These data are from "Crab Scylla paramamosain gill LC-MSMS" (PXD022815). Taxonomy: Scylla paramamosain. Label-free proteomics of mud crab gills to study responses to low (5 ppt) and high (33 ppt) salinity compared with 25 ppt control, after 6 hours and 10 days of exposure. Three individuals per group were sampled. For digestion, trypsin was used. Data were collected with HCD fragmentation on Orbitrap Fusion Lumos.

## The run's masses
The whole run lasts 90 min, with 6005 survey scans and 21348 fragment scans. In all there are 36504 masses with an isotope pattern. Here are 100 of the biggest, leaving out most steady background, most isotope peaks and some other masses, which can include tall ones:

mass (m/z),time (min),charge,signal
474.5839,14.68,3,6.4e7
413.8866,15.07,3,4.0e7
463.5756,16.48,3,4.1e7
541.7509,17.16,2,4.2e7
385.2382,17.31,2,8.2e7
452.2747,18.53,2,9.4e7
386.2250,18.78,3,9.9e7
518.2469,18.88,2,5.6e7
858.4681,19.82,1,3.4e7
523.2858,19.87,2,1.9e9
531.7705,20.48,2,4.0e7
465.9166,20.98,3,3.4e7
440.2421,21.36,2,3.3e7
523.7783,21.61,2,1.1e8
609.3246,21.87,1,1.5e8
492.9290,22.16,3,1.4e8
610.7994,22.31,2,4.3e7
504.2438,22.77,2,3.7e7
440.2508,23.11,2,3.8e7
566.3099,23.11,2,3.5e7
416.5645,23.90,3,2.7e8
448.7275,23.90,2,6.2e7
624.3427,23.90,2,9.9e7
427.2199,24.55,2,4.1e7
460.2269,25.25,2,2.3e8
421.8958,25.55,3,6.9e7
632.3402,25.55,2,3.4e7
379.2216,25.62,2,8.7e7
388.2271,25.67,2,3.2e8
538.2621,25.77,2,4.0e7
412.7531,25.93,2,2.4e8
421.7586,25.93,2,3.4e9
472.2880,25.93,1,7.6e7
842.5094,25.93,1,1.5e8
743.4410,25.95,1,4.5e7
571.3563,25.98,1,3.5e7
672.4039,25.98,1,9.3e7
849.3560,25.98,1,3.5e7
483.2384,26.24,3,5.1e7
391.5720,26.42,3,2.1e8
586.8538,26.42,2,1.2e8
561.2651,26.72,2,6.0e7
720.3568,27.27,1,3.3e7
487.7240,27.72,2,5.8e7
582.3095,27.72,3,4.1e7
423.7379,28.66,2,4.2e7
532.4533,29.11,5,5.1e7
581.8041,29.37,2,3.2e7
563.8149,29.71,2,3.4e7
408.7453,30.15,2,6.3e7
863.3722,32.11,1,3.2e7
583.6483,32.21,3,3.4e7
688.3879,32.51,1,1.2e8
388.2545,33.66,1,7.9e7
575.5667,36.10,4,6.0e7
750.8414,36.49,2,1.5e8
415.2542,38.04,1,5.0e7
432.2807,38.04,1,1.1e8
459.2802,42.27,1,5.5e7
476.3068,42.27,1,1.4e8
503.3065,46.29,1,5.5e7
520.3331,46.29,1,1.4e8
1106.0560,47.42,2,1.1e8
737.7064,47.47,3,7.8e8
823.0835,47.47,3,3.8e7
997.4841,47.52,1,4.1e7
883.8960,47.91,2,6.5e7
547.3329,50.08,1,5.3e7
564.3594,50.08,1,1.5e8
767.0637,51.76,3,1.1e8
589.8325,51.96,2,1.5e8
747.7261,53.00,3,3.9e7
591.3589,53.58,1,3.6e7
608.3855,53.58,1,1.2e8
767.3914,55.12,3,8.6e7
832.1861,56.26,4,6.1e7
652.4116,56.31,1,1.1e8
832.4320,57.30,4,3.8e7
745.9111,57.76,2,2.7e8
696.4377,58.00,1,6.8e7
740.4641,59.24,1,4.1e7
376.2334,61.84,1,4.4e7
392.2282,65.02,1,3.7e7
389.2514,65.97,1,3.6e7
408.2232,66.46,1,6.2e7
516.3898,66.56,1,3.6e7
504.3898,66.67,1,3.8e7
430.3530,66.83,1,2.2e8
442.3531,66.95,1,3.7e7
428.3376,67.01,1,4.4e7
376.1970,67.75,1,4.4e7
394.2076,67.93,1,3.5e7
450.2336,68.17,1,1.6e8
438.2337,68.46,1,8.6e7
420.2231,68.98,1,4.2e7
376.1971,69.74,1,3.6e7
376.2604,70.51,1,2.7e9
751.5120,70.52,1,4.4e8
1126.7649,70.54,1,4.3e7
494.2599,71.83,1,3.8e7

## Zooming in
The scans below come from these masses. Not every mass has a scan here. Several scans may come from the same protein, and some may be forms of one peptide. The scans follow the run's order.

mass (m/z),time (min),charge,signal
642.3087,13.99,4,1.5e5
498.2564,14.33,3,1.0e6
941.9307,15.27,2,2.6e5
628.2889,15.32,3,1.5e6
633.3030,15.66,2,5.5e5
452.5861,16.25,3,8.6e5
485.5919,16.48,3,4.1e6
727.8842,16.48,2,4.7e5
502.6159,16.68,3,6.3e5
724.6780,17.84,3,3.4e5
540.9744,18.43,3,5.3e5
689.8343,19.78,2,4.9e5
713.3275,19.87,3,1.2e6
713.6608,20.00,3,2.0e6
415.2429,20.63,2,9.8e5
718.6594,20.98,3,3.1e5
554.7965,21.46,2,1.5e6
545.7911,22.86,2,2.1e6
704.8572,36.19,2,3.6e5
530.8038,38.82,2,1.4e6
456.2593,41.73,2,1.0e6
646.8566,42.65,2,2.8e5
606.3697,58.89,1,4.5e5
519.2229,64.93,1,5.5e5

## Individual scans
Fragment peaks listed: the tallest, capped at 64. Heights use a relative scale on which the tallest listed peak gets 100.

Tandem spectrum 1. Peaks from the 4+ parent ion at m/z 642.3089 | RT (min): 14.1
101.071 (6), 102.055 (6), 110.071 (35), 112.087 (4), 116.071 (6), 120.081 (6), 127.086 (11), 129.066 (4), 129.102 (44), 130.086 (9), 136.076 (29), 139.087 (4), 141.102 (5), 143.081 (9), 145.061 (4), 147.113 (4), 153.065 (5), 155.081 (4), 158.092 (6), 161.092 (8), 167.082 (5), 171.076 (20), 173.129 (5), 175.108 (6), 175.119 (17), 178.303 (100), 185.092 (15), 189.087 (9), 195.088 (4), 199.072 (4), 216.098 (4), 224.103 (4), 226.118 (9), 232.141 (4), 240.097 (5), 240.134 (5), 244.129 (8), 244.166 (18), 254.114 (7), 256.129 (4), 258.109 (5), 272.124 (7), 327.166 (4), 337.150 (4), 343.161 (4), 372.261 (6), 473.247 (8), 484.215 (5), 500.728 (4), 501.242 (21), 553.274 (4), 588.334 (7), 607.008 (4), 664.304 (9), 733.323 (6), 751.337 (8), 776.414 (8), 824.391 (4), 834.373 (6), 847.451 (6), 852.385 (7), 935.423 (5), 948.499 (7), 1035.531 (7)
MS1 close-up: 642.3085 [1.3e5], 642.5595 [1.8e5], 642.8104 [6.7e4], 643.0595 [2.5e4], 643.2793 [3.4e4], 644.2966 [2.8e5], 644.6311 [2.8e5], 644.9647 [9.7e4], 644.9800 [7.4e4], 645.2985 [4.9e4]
Labelled peaks: a1 (101.071), Imm-E (102.055), Imm-R-NH3 (112.087), y1-H2O (129.102), y1-NH3 (130.086), Imm-Y (136.076), y1 (147.113), y2 (244.166), y3 (372.261), a4 (473.247), b4-NH3 (484.215), b4 (501.242), y5 (588.334), b5 (664.304), b6-H2O (733.323), b6 (751.337), y7 (776.414), a7 (824.391), b7-H2O (834.373), y8 (847.451), b7 (852.385), b8-H2O (935.423), y9 (948.499), y10 (1035.531)
Ranking:
  QRSEYSTTTTSTSTSTASTTDKPK [99%]

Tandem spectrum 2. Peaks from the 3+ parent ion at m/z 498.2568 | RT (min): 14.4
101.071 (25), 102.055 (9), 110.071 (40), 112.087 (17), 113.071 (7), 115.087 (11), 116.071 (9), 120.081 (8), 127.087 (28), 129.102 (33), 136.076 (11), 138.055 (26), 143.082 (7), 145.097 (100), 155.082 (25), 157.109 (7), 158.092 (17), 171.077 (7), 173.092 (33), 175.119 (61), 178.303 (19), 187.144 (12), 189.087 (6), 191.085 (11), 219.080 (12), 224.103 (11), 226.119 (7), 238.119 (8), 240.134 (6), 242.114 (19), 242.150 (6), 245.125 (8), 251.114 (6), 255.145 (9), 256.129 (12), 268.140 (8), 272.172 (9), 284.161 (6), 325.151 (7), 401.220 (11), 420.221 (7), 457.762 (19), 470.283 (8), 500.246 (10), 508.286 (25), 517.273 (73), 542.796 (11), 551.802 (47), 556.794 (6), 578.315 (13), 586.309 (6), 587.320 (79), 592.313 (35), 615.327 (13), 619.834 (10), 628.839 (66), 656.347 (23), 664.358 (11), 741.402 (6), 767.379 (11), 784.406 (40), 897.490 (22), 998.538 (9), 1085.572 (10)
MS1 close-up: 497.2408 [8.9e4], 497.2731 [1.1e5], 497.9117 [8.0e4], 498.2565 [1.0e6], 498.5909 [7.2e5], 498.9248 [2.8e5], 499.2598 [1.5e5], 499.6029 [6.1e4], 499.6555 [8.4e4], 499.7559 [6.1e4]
Labelled peaks: Imm-Q (101.071), Imm-R-NH3 (112.087), a2 (145.097), b2-H2O (155.082), y1-H2O (157.109), y1-NH3 (158.092), internal ST-H2O (171.077), b2 (173.092), y1 (175.119), internal ST (189.087), internal AM[Oxidation]-CO (191.085), internal AM[Oxidation] (219.080), internal LQ (242.150), y2-NH3 (245.125), b3-CH4SO (256.129), y7(2+) (401.220), y4 (420.221), y8(2+) (457.762), y5-NH3 (500.246), y9(2+) (508.286), y5 (517.273), y10-H2O(2+) (542.796), y10(2+) (551.802), y11-H2O(2+) (578.315), y11(2+) (587.320), y6-NH3 (656.347), y7-NH3 (784.406), y8-NH3 (897.490), y9-NH3 (998.538), y10-NH3 (1085.572)
Ranking:
  TAM[Oxidation]ASTLQRPSASR [99%]

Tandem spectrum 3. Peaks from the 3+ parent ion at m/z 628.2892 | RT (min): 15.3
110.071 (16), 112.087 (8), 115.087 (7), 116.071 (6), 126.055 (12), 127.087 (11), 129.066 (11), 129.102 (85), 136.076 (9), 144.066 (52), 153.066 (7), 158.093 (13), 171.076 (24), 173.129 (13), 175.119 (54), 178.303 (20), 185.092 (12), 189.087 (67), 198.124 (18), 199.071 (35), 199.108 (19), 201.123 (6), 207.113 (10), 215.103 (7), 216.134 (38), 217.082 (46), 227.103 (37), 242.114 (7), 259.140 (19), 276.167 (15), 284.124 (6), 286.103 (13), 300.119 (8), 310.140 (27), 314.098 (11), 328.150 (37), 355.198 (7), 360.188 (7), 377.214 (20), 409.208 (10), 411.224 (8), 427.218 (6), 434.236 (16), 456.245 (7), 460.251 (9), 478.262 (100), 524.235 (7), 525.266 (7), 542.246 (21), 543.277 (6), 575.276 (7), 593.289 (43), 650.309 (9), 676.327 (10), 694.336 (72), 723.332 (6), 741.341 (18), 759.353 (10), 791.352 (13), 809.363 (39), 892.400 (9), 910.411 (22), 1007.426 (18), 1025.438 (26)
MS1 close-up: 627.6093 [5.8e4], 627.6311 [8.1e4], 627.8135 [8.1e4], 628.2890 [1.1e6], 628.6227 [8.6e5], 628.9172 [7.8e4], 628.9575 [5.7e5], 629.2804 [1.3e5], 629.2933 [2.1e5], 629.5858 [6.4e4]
Labelled peaks: Imm-R-NH3 (112.087), y1-NH3 (158.093), internal TV-CO (173.129), y1 (175.119), a2 (189.087), internal SK-H2O (198.124), b2-H2O (199.071), internal PE-CO (199.108), internal TV (201.123), internal VD (215.103), internal SK (216.134), b2 (217.082), internal PE (227.103), y2-NH3 (259.140), y2 (276.167), b3-H2O (286.103), internal PET-H2O (310.140), internal PET (328.150), internal KPE (355.198), y3-NH3 (360.188), y3 (377.214), internal PETV (427.218), internal KPET (456.245), y4-H2O (460.251), y4 (478.262), internal PETVD (542.246), y5-H2O (575.276), y5 (593.289), y6-H2O (676.327), y6 (694.336), b7-H2O (741.341), b7 (759.353), y7-H2O (791.352), y7 (809.363), y8-H2O (892.400), y8 (910.411), y9-H2O (1007.426), y9 (1025.438)
Ranking:
  DTSKPETVDTDTDTTTR [99%]

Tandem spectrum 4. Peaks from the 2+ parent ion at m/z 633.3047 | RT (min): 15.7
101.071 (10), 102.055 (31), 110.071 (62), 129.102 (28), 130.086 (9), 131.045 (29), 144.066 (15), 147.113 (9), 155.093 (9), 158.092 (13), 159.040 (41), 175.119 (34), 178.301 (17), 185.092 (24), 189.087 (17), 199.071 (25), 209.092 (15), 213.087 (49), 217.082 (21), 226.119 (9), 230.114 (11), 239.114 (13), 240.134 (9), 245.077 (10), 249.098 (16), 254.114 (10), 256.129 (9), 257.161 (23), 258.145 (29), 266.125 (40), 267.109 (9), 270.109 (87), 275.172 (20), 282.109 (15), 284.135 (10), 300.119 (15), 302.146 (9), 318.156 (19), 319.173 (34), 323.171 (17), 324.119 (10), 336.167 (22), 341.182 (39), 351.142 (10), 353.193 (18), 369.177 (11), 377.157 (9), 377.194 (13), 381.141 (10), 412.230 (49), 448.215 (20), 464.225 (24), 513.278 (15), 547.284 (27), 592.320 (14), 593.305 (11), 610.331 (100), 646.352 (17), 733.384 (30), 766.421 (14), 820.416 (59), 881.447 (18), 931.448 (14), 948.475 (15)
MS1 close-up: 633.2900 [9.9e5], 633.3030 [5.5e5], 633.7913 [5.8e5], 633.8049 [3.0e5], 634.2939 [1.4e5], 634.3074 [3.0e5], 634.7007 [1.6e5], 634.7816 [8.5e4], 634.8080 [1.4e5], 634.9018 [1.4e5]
Labelled peaks: Imm-Q (101.071), Imm-E (102.055), y1-NH3 (158.092), y1 (175.119), a2 (189.087), b2-H2O (199.071), b2 (217.082), b3-H2O (300.119), y3-NH3 (302.146), y3 (319.173), y4 (448.215), y5 (547.284), y6 (646.352), y7 (733.384), y8 (820.416), y9-NH3 (931.448), y9 (948.475)
Ranking:
  DTTQSSVVEGSR [99%]

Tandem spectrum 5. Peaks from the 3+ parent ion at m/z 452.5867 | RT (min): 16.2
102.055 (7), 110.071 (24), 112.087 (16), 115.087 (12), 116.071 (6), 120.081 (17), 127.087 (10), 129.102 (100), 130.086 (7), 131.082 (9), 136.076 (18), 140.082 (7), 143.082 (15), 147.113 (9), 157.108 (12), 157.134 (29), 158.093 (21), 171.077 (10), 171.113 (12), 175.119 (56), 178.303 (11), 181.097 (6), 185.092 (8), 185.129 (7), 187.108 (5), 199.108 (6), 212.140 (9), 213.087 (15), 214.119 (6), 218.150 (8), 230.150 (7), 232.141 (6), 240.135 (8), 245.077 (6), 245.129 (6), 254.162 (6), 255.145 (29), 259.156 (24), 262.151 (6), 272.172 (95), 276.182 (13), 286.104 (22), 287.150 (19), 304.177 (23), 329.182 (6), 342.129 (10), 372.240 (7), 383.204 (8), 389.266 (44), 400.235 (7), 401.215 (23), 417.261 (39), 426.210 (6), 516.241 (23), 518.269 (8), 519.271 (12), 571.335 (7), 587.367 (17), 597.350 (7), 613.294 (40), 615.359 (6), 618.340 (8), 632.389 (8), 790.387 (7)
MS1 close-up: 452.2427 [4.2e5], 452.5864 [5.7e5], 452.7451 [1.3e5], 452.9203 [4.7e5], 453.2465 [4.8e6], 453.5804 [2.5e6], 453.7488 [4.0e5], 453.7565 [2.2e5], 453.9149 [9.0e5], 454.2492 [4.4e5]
Labelled peaks: Imm-E (102.055), Imm-R-NH3 (112.087), Imm-F (120.081), y1-H2O (157.108), y1-NH3 (158.093), internal PT-CO (171.113), y1 (175.119), internal PT-H2O (181.097), internal PD-CO (185.092), internal PT (199.108), internal TK-H2O (212.140), internal PD (213.087), internal TK (230.150), internal DE (245.077), y2-H2O (254.162), y2-NH3 (255.145), y2 (272.172), a2 (276.182), b2-NH3 (287.150), b2 (304.177), internal PDE (342.129), y3-H2O (383.204), a3 (389.266), b3-NH3 (400.235), y3 (401.215), b3 (417.261), y4 (516.241), a5 (587.367), b5-H2O (597.350), y5 (613.294), b5 (615.359)
Ranking:
  RFIPTKPDEPR [99%]

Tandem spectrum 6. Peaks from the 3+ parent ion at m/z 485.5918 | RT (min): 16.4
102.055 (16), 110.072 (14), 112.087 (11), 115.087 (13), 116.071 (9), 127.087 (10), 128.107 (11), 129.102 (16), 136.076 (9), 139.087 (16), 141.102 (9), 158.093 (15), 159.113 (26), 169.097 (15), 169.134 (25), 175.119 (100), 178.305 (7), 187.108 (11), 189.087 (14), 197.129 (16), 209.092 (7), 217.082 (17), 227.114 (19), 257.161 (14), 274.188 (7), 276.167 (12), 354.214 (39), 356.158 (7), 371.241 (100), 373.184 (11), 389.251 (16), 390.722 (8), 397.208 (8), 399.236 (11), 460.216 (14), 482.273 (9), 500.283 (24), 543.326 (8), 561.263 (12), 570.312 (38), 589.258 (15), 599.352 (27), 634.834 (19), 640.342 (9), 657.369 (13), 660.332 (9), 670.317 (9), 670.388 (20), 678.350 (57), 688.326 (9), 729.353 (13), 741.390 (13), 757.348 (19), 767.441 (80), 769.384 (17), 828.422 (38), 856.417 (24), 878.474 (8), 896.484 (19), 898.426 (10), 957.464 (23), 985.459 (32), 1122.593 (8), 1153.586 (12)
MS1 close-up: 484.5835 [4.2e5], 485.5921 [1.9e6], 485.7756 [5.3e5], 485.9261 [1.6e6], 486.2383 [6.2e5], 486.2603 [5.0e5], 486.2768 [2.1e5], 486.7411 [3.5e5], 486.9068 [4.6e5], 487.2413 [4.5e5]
Labelled peaks: Imm-E (102.055), Imm-R-NH3 (112.087), y1-NH3 (158.093), a2 (159.113), b2-H2O (169.097), internal PV-CO (169.134), y1 (175.119), b2 (187.108), internal SE-CO (189.087), internal PV (197.129), internal SE (217.082), y2-NH3 (257.161), y2 (274.188), y3-NH3 (354.214), y3 (371.241), internal ESR (373.184), internal EPAV (397.208), internal SESR (460.216), y4-H2O (482.273), y4 (500.283), y10(2+) (570.312), y5 (599.352), y11(2+) (634.834), a6 (660.332), b6-H2O (670.317), y6 (670.388), y12(2+) (678.350), b6 (688.326), y7 (767.441), a8 (828.422), b8 (856.417), y8-H2O (878.474), y8 (896.484), y10-NH3 (1122.593)
Ranking:
  VSESREPAVEPVR [99%]

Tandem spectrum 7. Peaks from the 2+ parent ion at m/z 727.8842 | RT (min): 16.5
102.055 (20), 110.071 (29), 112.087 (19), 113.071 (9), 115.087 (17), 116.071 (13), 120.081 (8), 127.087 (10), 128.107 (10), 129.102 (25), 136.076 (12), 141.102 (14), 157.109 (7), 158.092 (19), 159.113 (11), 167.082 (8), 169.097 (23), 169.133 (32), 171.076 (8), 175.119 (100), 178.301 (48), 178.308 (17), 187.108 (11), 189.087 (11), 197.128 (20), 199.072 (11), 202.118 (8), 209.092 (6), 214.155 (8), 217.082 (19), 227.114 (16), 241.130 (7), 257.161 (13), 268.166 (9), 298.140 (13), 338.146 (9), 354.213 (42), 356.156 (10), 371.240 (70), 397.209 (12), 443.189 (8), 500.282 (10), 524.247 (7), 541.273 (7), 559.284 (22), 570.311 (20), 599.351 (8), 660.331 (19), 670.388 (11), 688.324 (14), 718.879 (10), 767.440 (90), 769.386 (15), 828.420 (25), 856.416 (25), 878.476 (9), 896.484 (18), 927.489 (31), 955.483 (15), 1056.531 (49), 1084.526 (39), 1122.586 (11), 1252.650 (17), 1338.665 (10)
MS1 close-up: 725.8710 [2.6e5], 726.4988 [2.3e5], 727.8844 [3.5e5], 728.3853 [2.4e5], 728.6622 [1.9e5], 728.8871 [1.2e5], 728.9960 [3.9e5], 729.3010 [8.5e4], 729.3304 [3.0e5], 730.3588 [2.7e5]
Same neutral mass as scan 6, in a different charge state and at about the same time. Recurring here: that scan's y1, y3, y4, y5, y6, y7, y8 and y10(2+).
Labelled peaks: Imm-E (102.055), Imm-R-NH3 (112.087), y1-H2O (157.109), y1-NH3 (158.092), a2 (159.113), b2-H2O (169.097), internal PV-CO (169.133), y1 (175.119), b2 (187.108), internal SE-CO (189.087), internal PV (197.128), internal SE-H2O (199.072), internal SE (217.082), y2-NH3 (257.161), internal PAV (268.166), b3-H2O (298.140), y3-NH3 (354.213), y3 (371.240), internal EPAV (397.209), y4 (500.282), b5-H2O (541.273), b5 (559.284), y10(2+) (570.311), y5 (599.351), a6 (660.331), y6 (670.388), b6 (688.324), precursor-H2O(2+) (718.879), y7 (767.440), a8 (828.420), b8 (856.416), y8-H2O (878.476), y8 (896.484), a9 (927.489), b9 (955.483), a10 (1056.531), b10 (1084.526), y10-NH3 (1122.586), y12-NH3 (1338.665)
Ranking:
  VSESREPAVEPVR [99%]

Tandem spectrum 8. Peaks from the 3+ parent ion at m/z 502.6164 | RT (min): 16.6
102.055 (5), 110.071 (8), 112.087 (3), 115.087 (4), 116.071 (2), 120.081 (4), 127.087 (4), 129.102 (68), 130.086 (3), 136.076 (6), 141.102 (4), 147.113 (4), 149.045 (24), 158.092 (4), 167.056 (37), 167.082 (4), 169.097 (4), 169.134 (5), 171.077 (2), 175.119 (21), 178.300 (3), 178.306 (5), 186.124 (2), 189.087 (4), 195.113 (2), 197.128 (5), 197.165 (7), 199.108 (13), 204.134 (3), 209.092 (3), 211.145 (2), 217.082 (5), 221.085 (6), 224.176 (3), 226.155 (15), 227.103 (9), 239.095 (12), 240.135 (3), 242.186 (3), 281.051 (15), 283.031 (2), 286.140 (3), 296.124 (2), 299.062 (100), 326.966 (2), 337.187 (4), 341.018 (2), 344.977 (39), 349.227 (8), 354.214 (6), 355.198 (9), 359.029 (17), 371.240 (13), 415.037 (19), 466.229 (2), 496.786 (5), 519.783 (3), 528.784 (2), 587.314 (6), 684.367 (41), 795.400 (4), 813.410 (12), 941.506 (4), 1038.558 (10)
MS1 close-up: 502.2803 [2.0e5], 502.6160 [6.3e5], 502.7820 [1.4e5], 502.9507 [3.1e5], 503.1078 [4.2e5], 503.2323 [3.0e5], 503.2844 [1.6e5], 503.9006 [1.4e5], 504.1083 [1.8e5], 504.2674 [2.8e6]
Labelled peaks: Imm-E (102.055), Imm-R-NH3 (112.087), y1-NH3 (158.092), y1 (175.119), y3(2+) (186.124), b2-H2O (224.176), b2 (242.186), internal EPK-H2O (337.187), y3-NH3 (354.214), internal EPK (355.198), y3 (371.240), y9(2+) (519.783), y5 (587.314), y6 (684.367), y7-H2O (795.400), y7 (813.410), y8 (941.506), y9 (1038.558)
Ranking:
  KIPEPKEPSEPVR [99%]

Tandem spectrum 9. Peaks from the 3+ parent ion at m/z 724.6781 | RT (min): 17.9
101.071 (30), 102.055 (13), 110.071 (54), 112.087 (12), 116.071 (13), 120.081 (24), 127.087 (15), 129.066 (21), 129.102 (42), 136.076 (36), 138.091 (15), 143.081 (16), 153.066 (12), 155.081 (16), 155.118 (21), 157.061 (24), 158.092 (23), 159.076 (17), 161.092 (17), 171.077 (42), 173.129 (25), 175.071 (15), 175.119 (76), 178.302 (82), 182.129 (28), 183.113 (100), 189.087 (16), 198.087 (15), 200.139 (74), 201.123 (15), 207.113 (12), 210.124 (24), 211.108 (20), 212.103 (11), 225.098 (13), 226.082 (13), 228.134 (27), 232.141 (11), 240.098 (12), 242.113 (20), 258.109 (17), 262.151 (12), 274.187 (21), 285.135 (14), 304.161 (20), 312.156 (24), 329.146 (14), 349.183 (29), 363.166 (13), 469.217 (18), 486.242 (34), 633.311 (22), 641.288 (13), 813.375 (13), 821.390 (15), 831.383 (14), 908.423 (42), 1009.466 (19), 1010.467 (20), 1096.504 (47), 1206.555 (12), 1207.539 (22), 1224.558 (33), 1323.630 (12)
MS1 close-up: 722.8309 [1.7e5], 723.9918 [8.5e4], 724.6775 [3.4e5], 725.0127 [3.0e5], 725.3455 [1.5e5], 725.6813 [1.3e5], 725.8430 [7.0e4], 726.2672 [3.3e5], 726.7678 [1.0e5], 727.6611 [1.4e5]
Labelled peaks: a1 (101.071), Imm-H (110.071), Imm-R-NH3 (112.087), Imm-F (120.081), internal SS-H2O (157.061), y1-NH3 (158.092), internal SA (159.076), internal TS-CO (161.092), internal TS-H2O (171.077), internal VT-CO (173.129), internal SS (175.071), y1 (175.119), internal VT-H2O (183.113), internal TS (189.087), a2 (200.139), internal VT (201.123), b2-H2O (210.124), b2-NH3 (211.108), internal HS (225.098), b2 (228.134), y2 (262.151), internal FH (285.135), b3-NH3 (312.156), y3 (349.183), y4-NH3 (469.217), y4 (486.242), y5 (633.311), y7 (821.390), b9-H2O (831.383), y8 (908.423), y9 (1009.466), y9 13C (1010.467), y10 (1096.504), y11-H2O (1206.555), y11-NH3 (1207.539), y11 (1224.558), y12 (1323.630)
Ranking:
  QVTSSSSATVQSTSSTFHSSR [99%]

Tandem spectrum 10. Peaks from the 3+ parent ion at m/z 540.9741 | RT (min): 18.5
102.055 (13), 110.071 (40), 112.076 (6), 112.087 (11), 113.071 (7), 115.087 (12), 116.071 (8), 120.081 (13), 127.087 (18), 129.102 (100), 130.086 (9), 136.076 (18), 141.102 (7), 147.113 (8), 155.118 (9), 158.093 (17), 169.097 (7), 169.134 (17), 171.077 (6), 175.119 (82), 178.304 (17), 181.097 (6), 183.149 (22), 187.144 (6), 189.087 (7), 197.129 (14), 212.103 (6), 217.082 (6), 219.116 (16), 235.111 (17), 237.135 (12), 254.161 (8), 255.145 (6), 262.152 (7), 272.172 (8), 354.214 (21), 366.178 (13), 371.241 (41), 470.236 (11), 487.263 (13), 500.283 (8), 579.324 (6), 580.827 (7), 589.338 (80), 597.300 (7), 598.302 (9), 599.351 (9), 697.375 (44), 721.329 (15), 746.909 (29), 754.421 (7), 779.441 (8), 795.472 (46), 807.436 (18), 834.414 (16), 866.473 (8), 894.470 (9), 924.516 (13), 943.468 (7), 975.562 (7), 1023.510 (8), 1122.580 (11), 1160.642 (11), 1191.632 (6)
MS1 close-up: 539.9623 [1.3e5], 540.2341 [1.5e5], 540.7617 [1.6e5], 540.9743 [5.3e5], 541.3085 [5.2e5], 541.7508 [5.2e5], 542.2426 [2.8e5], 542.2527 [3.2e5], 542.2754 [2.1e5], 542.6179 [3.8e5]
Labelled peaks: Imm-E (102.055), Imm-R-NH3 (112.087), y1-NH3 (158.093), y1 (175.119), y3-NH3 (354.214), y3 (371.241), internal SEPR (470.236), y4 (500.283), internal PREPV (579.324), y10-NH3(2+) (580.827), y10(2+) (589.338), y5 (599.351), y12(2+) (697.375), y13(2+) (746.909), y7 (795.472), y8 (924.516), y10-NH3 (1160.642)
Ranking:
  KVSEPREPVVEPVR [99%]

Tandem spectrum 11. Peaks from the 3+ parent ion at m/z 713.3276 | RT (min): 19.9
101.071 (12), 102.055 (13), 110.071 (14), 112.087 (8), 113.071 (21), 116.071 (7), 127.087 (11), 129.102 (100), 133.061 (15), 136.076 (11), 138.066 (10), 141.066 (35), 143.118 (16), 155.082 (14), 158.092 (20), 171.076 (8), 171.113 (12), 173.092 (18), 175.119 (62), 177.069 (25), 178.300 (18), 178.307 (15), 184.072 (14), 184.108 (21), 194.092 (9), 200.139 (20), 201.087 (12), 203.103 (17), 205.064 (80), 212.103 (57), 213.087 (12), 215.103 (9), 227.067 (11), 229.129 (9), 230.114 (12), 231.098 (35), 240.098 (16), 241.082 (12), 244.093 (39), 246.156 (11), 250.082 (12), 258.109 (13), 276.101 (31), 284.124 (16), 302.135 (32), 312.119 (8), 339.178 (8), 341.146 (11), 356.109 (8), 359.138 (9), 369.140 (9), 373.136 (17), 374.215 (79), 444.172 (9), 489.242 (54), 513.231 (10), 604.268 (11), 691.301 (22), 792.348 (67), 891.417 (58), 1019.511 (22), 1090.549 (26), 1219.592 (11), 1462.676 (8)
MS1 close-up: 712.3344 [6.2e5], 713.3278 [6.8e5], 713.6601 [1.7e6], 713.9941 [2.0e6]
Labelled peaks: Imm-Q (101.071), Imm-E (102.055), Imm-R-NH3 (112.087), b2-CH4SO (141.066), internal AV-CO (143.118), internal AT-H2O (155.082), y1-NH3 (158.092), internal AV (171.113), internal AT (173.092), y1 (175.119), a2 (177.069), internal AK (200.139), internal EA (201.087), internal TE-CO (203.103), b2 (205.064), b3-CH4SO (212.103), internal TE-H2O (213.087), internal VD (215.103), y2-NH3 (229.129), internal GAT (230.114), internal TE (231.098), internal QE-H2O (240.098), internal DQ (244.093), y2 (246.156), internal QE (258.109), b3 (276.101), internal ATE-H2O (284.124), internal ATE (302.135), b4-H2O (359.138), internal DQE (373.136), y3 (374.215), internal DQEA (444.172), y4 (489.242), b6-CH4SO (513.231), y5 (604.268), y6 (691.301), y7 (792.348), y8 (891.417), y9 (1019.511), y10 (1090.549), y11 (1219.592), y13 (1462.676)
Ranking:
  M[Oxidation]GATEAVDQEAKVTSDDQAR [99%]

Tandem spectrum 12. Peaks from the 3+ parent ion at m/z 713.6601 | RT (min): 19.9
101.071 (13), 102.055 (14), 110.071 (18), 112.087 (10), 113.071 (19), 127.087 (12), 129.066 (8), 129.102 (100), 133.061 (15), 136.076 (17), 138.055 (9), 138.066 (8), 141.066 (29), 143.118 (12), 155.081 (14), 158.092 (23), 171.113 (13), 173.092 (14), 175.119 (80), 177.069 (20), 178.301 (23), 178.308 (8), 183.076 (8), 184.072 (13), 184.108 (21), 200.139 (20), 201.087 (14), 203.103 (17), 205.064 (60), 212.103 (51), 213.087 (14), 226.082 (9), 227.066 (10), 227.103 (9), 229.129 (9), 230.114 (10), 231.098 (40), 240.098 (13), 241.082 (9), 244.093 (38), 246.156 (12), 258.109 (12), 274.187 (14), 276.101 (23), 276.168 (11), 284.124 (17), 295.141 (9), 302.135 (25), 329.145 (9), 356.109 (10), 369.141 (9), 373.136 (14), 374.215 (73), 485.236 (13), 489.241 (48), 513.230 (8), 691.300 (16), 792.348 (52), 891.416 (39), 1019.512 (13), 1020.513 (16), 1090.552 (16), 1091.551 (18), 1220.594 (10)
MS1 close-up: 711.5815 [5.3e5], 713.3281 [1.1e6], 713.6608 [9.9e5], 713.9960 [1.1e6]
Labelled peaks: Imm-Q (101.071), Imm-E (102.055), Imm-R-NH3 (112.087), b2-CH4SO (141.066), y1-NH3 (158.092), y1 (175.119), a2 (177.069), b2 (205.064), b3-CH4SO (212.103), y2-NH3 (229.129), internal GAT (230.114), y2 (246.156), b3 (276.101), internal ATE-H2O (284.124), internal ATE (302.135), internal QEA (329.145), internal DQE (373.136), y3 (374.215), y4 (489.241), b6-CH4SO (513.230), y6 (691.300), y7 (792.348), y8 (891.416), y9 (1019.512), y9 13C (1020.513), y10 (1090.552), y10 13C (1091.551)
Ranking:
  M[Oxidation]GATEAVDQEAKVTSDDQAR via the M+1 peak [98%]

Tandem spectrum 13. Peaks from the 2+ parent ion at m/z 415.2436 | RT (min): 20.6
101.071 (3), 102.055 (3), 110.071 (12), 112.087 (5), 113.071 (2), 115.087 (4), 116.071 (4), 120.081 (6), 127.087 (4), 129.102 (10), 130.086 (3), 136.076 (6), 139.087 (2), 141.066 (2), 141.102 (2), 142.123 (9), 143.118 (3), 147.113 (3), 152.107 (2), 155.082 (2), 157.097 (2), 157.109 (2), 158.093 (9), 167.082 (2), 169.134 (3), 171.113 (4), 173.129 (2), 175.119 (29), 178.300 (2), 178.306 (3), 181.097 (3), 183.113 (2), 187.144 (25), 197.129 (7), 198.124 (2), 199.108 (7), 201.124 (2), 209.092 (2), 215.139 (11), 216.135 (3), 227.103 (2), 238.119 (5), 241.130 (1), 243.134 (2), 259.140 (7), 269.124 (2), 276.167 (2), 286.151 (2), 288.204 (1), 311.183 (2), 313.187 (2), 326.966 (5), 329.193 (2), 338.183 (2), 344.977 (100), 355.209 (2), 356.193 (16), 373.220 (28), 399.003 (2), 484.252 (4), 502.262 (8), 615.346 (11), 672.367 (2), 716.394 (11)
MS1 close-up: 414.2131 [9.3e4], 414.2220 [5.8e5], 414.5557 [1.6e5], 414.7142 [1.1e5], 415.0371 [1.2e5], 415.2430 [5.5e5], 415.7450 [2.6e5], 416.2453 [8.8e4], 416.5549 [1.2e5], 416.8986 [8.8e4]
Labelled peaks: Imm-E (102.055), Imm-R-NH3 (112.087), y1-H2O (157.109), y1-NH3 (158.093), y1 (175.119), a2 (187.144), b2-H2O (197.129), b2 (215.139), y2-NH3 (259.140), y2 (276.167), y3-H2O (355.209), y3-NH3 (356.193), y3 (373.220), y4-H2O (484.252), y4 (502.262), y5 (615.346), y6 (716.394)
Ranking:
  ITIEPTR [99%]

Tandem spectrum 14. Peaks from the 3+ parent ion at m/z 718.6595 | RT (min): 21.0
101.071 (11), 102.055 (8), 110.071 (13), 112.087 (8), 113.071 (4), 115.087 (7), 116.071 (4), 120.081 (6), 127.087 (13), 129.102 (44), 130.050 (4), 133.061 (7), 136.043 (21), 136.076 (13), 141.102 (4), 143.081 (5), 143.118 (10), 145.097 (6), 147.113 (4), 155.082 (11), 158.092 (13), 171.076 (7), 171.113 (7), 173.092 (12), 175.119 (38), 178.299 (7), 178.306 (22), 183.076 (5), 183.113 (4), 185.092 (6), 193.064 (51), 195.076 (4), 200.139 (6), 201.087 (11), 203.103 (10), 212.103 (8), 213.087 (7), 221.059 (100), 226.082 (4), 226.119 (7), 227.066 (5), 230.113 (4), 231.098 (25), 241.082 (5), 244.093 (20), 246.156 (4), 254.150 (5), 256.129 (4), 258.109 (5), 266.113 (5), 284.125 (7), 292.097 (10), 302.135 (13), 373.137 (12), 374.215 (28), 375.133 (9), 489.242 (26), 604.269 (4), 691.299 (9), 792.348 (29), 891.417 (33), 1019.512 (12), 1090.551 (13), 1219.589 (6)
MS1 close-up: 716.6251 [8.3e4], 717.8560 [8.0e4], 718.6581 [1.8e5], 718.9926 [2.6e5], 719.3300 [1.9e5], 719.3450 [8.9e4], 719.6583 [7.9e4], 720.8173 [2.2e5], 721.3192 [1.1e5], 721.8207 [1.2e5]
Against scan 11, the neutral mass is about 16.00 Da heavier. The peaks in common include that scan's y4, y5, y6, y7, y8, y9, y10 and y11. Moved by the same mass: scan 11's b2 to 221.059, b3 to 292.097.
Labelled peaks: Imm-Q (101.071), Imm-E (102.055), Imm-R-NH3 (112.087), a1 (136.043), internal AV-CO (143.118), internal AT-CO (145.097), internal AT-H2O (155.082), y1-NH3 (158.092), internal AV (171.113), internal AT (173.092), y1 (175.119), internal EA-H2O (183.076), a2 (193.064), internal AK (200.139), internal EA (201.087), internal TE-CO (203.103), internal GAT-H2O (212.103), internal TE-H2O (213.087), b2 (221.059), internal GAT (230.113), internal TE (231.098), internal DQ (244.093), y2 (246.156), internal QE (258.109), internal ATE-H2O (284.125), b3 (292.097), internal ATE (302.135), internal DQE (373.137), y3 (374.215), b4-H2O (375.133), y4 (489.242), y5 (604.269), y6 (691.299), y7 (792.348), y8 (891.417), y9 (1019.512), y10 (1090.551), y11 (1219.589)
Ranking:
  M[Dioxidation]GATEAVDQEAKVTSDDQAR [85%]
  none of these [15%]

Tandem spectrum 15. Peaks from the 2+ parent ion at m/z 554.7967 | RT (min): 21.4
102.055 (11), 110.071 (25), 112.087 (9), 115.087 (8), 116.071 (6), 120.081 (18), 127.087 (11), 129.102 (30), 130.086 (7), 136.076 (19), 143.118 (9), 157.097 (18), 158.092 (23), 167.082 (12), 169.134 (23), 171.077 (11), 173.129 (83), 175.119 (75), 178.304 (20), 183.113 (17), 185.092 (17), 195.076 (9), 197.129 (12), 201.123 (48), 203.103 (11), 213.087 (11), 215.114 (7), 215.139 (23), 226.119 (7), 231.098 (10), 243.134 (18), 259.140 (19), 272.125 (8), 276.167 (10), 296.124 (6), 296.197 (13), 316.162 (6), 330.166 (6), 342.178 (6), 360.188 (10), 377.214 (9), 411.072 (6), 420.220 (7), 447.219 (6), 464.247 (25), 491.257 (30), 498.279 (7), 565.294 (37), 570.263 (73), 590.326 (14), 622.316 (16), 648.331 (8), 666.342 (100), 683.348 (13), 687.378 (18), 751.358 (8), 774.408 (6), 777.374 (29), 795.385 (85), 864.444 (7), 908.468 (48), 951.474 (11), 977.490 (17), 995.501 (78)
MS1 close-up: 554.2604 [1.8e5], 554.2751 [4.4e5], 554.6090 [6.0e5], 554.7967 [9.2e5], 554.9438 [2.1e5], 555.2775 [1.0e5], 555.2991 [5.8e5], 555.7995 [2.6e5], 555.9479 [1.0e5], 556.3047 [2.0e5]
Labelled peaks: Imm-E (102.055), Imm-R-NH3 (112.087), y1-NH3 (158.092), a2 (173.129), y1 (175.119), b2-H2O (183.113), internal TT-H2O (185.092), b2 (201.123), internal TT (203.103), internal ET-H2O (213.087), internal LE-CO (215.139), internal ET (231.098), internal LE (243.134), y2-NH3 (259.140), y2 (276.167), b3-H2O (296.197), internal SLE (330.166), y3-NH3 (360.188), y3 (377.214), y4-NH3 (447.219), y4 (464.247), y5 (565.294), y6-H2O (648.331), y6 (666.342), y7-H2O (777.374), y7 (795.385), y8 (908.468), y9-H2O (977.490), y9 (995.501)
Ranking:
  ISLETTSTTR [99%]

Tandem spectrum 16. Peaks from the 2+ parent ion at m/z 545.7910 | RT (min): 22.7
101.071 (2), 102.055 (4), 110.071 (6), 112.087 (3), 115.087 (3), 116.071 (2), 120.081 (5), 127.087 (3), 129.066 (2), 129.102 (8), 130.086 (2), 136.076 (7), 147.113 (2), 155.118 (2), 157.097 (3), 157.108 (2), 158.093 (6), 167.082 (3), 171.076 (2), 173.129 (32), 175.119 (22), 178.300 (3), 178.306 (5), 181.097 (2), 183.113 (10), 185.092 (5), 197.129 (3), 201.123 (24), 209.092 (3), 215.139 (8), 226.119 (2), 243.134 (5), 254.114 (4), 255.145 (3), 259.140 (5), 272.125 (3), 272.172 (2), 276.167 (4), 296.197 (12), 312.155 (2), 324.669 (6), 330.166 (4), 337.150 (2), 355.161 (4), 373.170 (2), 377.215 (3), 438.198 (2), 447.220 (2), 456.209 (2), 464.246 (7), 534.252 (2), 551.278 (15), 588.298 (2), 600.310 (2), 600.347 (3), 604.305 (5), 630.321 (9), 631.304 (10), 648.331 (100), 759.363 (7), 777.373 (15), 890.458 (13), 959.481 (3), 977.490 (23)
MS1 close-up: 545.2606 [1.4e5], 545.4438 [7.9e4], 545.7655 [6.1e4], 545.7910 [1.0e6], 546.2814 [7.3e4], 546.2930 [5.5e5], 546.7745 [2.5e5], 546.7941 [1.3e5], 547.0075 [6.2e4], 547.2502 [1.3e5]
Labelled peaks: Imm-E (102.055), Imm-R-NH3 (112.087), internal PS-CO (157.097), y1-H2O (157.108), y1-NH3 (158.093), internal PS-H2O (167.082), a2 (173.129), y1 (175.119), b2-H2O (183.113), internal PS (185.092), b2 (201.123), internal LE-CO (215.139), internal LE (243.134), internal PSS-H2O (254.114), y2-NH3 (259.140), internal PSS (272.125), y2 (276.167), b3-H2O (296.197), internal SLE-H2O (312.155), y6(2+) (324.669), internal SLE (330.166), internal PSST (373.170), y3 (377.215), y4-NH3 (447.220), y4 (464.246), y5-NH3 (534.252), y5 (551.278), y6-H2O (630.321), y6-NH3 (631.304), y6 (648.331), y7-H2O (759.363), y7 (777.373), y8 (890.458), y9-H2O (959.481), y9 (977.490)
Ranking:
  ISLEPSSTTR [99%]

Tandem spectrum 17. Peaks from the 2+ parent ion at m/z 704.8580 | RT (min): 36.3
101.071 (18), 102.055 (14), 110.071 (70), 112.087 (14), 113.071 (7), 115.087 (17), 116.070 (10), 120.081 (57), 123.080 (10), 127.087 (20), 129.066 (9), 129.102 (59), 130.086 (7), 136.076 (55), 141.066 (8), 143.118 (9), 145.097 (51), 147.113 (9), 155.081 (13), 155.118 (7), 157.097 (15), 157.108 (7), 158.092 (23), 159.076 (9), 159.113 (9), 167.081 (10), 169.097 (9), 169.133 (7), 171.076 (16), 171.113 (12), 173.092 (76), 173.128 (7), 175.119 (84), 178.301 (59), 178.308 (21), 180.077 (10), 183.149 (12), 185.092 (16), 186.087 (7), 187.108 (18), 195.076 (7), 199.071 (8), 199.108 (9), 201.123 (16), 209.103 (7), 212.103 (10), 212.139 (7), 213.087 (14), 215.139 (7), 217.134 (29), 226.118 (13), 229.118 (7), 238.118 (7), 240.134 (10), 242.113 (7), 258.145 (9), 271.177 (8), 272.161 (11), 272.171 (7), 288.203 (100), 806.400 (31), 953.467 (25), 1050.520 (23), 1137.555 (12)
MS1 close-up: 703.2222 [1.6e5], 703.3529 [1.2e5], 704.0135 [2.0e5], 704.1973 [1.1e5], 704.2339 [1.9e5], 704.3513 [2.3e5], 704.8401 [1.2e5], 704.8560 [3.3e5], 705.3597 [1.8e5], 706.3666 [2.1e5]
Labelled peaks: Imm-R-NH3 (112.087), Imm-F (120.081), internal GT-H2O (141.066), internal AV-CO (143.118), a2 (145.097), b2-H2O (155.081), internal SP-CO (157.097), y1-H2O (157.108), y1-NH3 (158.092), internal GT (159.076), internal VS-CO (159.113), internal SP-H2O (167.081), internal VS-H2O (169.097), internal AV (171.113), b2 (173.092), y1 (175.119), internal SP (185.092), internal VS (187.108), internal DL-CO (201.123), internal DL (229.118), internal AVS-H2O (240.134), internal AVS (258.145), y2-NH3 (271.177), b3 (272.161), y2 (288.203), y8 (806.400), y9 (953.467), y10 (1050.520), y11 (1137.555)
Ranking:
  TAVSPFGTTGSDLR [99%]

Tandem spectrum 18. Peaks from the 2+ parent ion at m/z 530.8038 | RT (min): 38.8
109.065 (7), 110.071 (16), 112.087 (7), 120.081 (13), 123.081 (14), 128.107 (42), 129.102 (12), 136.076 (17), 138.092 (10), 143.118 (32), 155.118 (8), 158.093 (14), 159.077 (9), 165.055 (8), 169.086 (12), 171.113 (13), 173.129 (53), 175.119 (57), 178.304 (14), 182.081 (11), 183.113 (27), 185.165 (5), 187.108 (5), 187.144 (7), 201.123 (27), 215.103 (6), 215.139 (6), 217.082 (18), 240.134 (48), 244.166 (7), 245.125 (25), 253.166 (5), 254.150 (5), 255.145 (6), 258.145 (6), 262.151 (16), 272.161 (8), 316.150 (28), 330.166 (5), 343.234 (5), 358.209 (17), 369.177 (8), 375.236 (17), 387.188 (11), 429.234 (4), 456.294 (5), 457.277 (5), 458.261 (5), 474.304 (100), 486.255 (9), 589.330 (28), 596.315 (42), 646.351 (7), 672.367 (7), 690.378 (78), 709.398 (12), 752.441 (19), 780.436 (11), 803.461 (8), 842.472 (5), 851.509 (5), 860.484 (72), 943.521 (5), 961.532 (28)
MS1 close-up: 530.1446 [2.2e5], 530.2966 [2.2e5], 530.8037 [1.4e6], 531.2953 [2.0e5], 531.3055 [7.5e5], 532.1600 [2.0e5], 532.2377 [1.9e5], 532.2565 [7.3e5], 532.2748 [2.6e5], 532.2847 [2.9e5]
Labelled peaks: Imm-R-NH3 (112.087), internal GI-CO (143.118), y1-NH3 (158.093), internal TG (159.077), internal GI (171.113), a2 (173.129), y1 (175.119), b2-H2O (183.113), internal DV-CO (187.108), internal IT-CO (187.144), b2 (201.123), internal DV (215.103), internal IT (215.139), internal TD (217.082), b3-H2O (240.134), y2-NH3 (245.125), internal TGI-H2O (254.150), b3 (258.145), y2 (262.151), internal TGI (272.161), internal TDV (316.150), internal ITD (330.166), y3-NH3 (358.209), y3 (375.236), internal GITD (387.188), internal ITDV (429.234), y4-H2O (456.294), y4-NH3 (457.277), y4 (474.304), y5 (589.330), y6-H2O (672.367), y6 (690.378), y7 (803.461), y8-H2O (842.472), y8 (860.484), y9-H2O (943.521), y9 (961.532)
Ranking:
  VTGITDVLSR [99%]

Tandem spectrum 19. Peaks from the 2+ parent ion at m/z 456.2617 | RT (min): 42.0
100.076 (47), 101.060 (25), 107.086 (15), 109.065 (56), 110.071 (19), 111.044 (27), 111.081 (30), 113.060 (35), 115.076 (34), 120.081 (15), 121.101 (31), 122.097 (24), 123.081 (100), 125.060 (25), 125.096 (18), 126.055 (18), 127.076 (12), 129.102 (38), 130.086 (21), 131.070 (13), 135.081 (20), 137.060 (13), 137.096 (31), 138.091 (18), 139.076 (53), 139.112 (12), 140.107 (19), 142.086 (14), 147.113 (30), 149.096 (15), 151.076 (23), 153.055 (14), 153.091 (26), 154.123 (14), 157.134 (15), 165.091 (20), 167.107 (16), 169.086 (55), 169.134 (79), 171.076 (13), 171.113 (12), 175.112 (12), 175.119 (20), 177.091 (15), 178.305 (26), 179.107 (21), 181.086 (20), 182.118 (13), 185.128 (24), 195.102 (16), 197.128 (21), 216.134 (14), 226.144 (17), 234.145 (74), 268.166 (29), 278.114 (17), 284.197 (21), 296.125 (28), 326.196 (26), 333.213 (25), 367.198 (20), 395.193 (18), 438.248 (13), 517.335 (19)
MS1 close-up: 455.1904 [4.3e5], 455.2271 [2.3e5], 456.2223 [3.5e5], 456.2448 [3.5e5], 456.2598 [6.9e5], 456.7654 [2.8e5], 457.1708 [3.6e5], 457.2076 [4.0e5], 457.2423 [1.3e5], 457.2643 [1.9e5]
Labelled peaks: y1-H2O (129.102), y1-NH3 (130.086), y1 (147.113), a2 (171.076), y2-H2O (216.134), y2 (234.145), b3-H2O (278.114), b3 (296.125), y3 (333.213), a4 (367.198), b4 (395.193), y5 (517.335)
Ranking:
  [Gln->pyro-Glu]-QSPVALVSK [98%]

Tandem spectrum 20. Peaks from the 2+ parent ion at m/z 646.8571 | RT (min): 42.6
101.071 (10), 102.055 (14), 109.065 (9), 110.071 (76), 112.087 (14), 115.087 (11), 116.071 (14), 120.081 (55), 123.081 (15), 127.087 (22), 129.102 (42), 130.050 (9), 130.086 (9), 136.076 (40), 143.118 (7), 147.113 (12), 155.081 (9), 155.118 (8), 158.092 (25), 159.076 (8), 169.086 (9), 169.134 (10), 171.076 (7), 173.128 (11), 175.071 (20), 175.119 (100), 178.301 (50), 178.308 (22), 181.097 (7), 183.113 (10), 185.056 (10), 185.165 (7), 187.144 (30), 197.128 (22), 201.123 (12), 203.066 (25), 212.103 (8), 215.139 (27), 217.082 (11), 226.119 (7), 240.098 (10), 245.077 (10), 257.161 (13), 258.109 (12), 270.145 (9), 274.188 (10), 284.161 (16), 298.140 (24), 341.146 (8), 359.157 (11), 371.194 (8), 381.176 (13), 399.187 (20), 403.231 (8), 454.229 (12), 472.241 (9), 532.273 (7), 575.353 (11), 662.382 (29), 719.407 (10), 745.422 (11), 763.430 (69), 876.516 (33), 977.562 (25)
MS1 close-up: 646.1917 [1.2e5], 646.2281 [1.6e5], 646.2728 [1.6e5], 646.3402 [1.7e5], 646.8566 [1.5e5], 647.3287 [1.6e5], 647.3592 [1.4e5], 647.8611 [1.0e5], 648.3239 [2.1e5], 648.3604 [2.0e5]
Labelled peaks: Imm-R-NH3 (112.087), y1-NH3 (158.092), a2 (175.071), y1 (175.119), b2-H2O (185.056), b2 (203.066), y2-NH3 (257.161), y2 (274.188), b3-H2O (298.140), b4-H2O (399.187), y5 (575.353), y6 (662.382), y7-H2O (745.422), y7 (763.430), y8 (876.516), y9 (977.562)
Ranking:
  DSLTITSSTLVR [99%]

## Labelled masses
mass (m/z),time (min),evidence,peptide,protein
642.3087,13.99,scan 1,QRSEYSTTTTSTSTSTASTTDKPK,Calponin-homology (CH) domain-containing protein (A0AAW0SWZ8)
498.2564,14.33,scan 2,TAM[Oxidation]ASTLQRPSASR,Calponin-homology (CH) domain-containing protein (A0AAW0SWZ8)
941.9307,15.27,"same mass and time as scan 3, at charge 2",DTSKPETVDTDTDTTTR,Calponin-homology (CH) domain-containing protein (A0AAW0SWZ8)
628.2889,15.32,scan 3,DTSKPETVDTDTDTTTR,Calponin-homology (CH) domain-containing protein (A0AAW0SWZ8)
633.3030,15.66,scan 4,DTTQSSVVEGSR,Calponin-homology (CH) domain-containing protein (A0AAW0SWZ8)
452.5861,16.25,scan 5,RFIPTKPDEPR,Calponin-homology (CH) domain-containing protein (A0AAW0SWZ8)
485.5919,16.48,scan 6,VSESREPAVEPVR,Calponin-homology (CH) domain-containing protein (A0AAW0SWZ8)
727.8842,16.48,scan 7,VSESREPAVEPVR,Calponin-homology (CH) domain-containing protein (A0AAW0SWZ8)
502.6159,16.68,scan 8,KIPEPKEPSEPVR,Calponin-homology (CH) domain-containing protein (A0AAW0SWZ8)
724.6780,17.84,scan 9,QVTSSSSATVQSTSSTFHSSR,Calponin-homology (CH) domain-containing protein (A0AAW0SWZ8)
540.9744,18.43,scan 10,KVSEPREPVVEPVR,Calponin-homology (CH) domain-containing protein (A0AAW0SWZ8)
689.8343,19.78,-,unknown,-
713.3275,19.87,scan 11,M[Oxidation]GATEAVDQEAKVTSDDQAR,Calponin-homology (CH) domain-containing protein (A0AAW0SWZ8)
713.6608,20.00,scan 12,M[Oxidation]GATEAVDQEAKVTSDDQAR via the M+1 peak,Calponin-homology (CH) domain-containing protein (A0AAW0SWZ8)
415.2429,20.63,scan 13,ITIEPTR,Calponin-homology (CH) domain-containing protein (A0AAW0SWZ8)
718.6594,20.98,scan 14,M[Dioxidation]GATEAVDQEAKVTSDDQAR,Calponin-homology (CH) domain-containing protein (A0AAW0SWZ8)
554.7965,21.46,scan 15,ISLETTSTTR,Calponin-homology (CH) domain-containing protein (A0AAW0SWZ8)
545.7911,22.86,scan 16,ISLEPSSTTR,Calponin-homology (CH) domain-containing protein (A0AAW0SWZ8)
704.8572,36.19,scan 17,TAVSPFGTTGSDLR,Calponin-homology (CH) domain-containing protein (A0AAW0SWZ8)
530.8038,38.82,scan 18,VTGITDVLSR,Calponin-homology (CH) domain-containing protein (A0AAW0SWZ8)
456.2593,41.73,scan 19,[Gln->pyro-Glu]-QSPVALVSK,Alpha-carbonic anhydrase domain-containing protein (A0AAW0U5N0)
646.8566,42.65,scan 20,DSLTITSSTLVR,Calponin-homology (CH) domain-containing protein (A0AAW0SWZ8)
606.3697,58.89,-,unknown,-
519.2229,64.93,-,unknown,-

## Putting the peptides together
- Scans 1, 2, 3, 4, 5, 6, 7, 8, 9, 10, 11, 12, 13, 14, 15, 16, 17, 18 and 20: 16 peptides of Calponin-homology (CH) domain-containing protein (O3P69_019218, A0AAW0SWZ8). These scans cover residues 2192-2217, 2410-2433, 2448-2457, 2472-2497, 2504-2510, 2551-2561, 2706-2717, 2810-2826, 2830-2853, 2972-2992, 3012-3041 and 3180-3193 of its 3357 residues.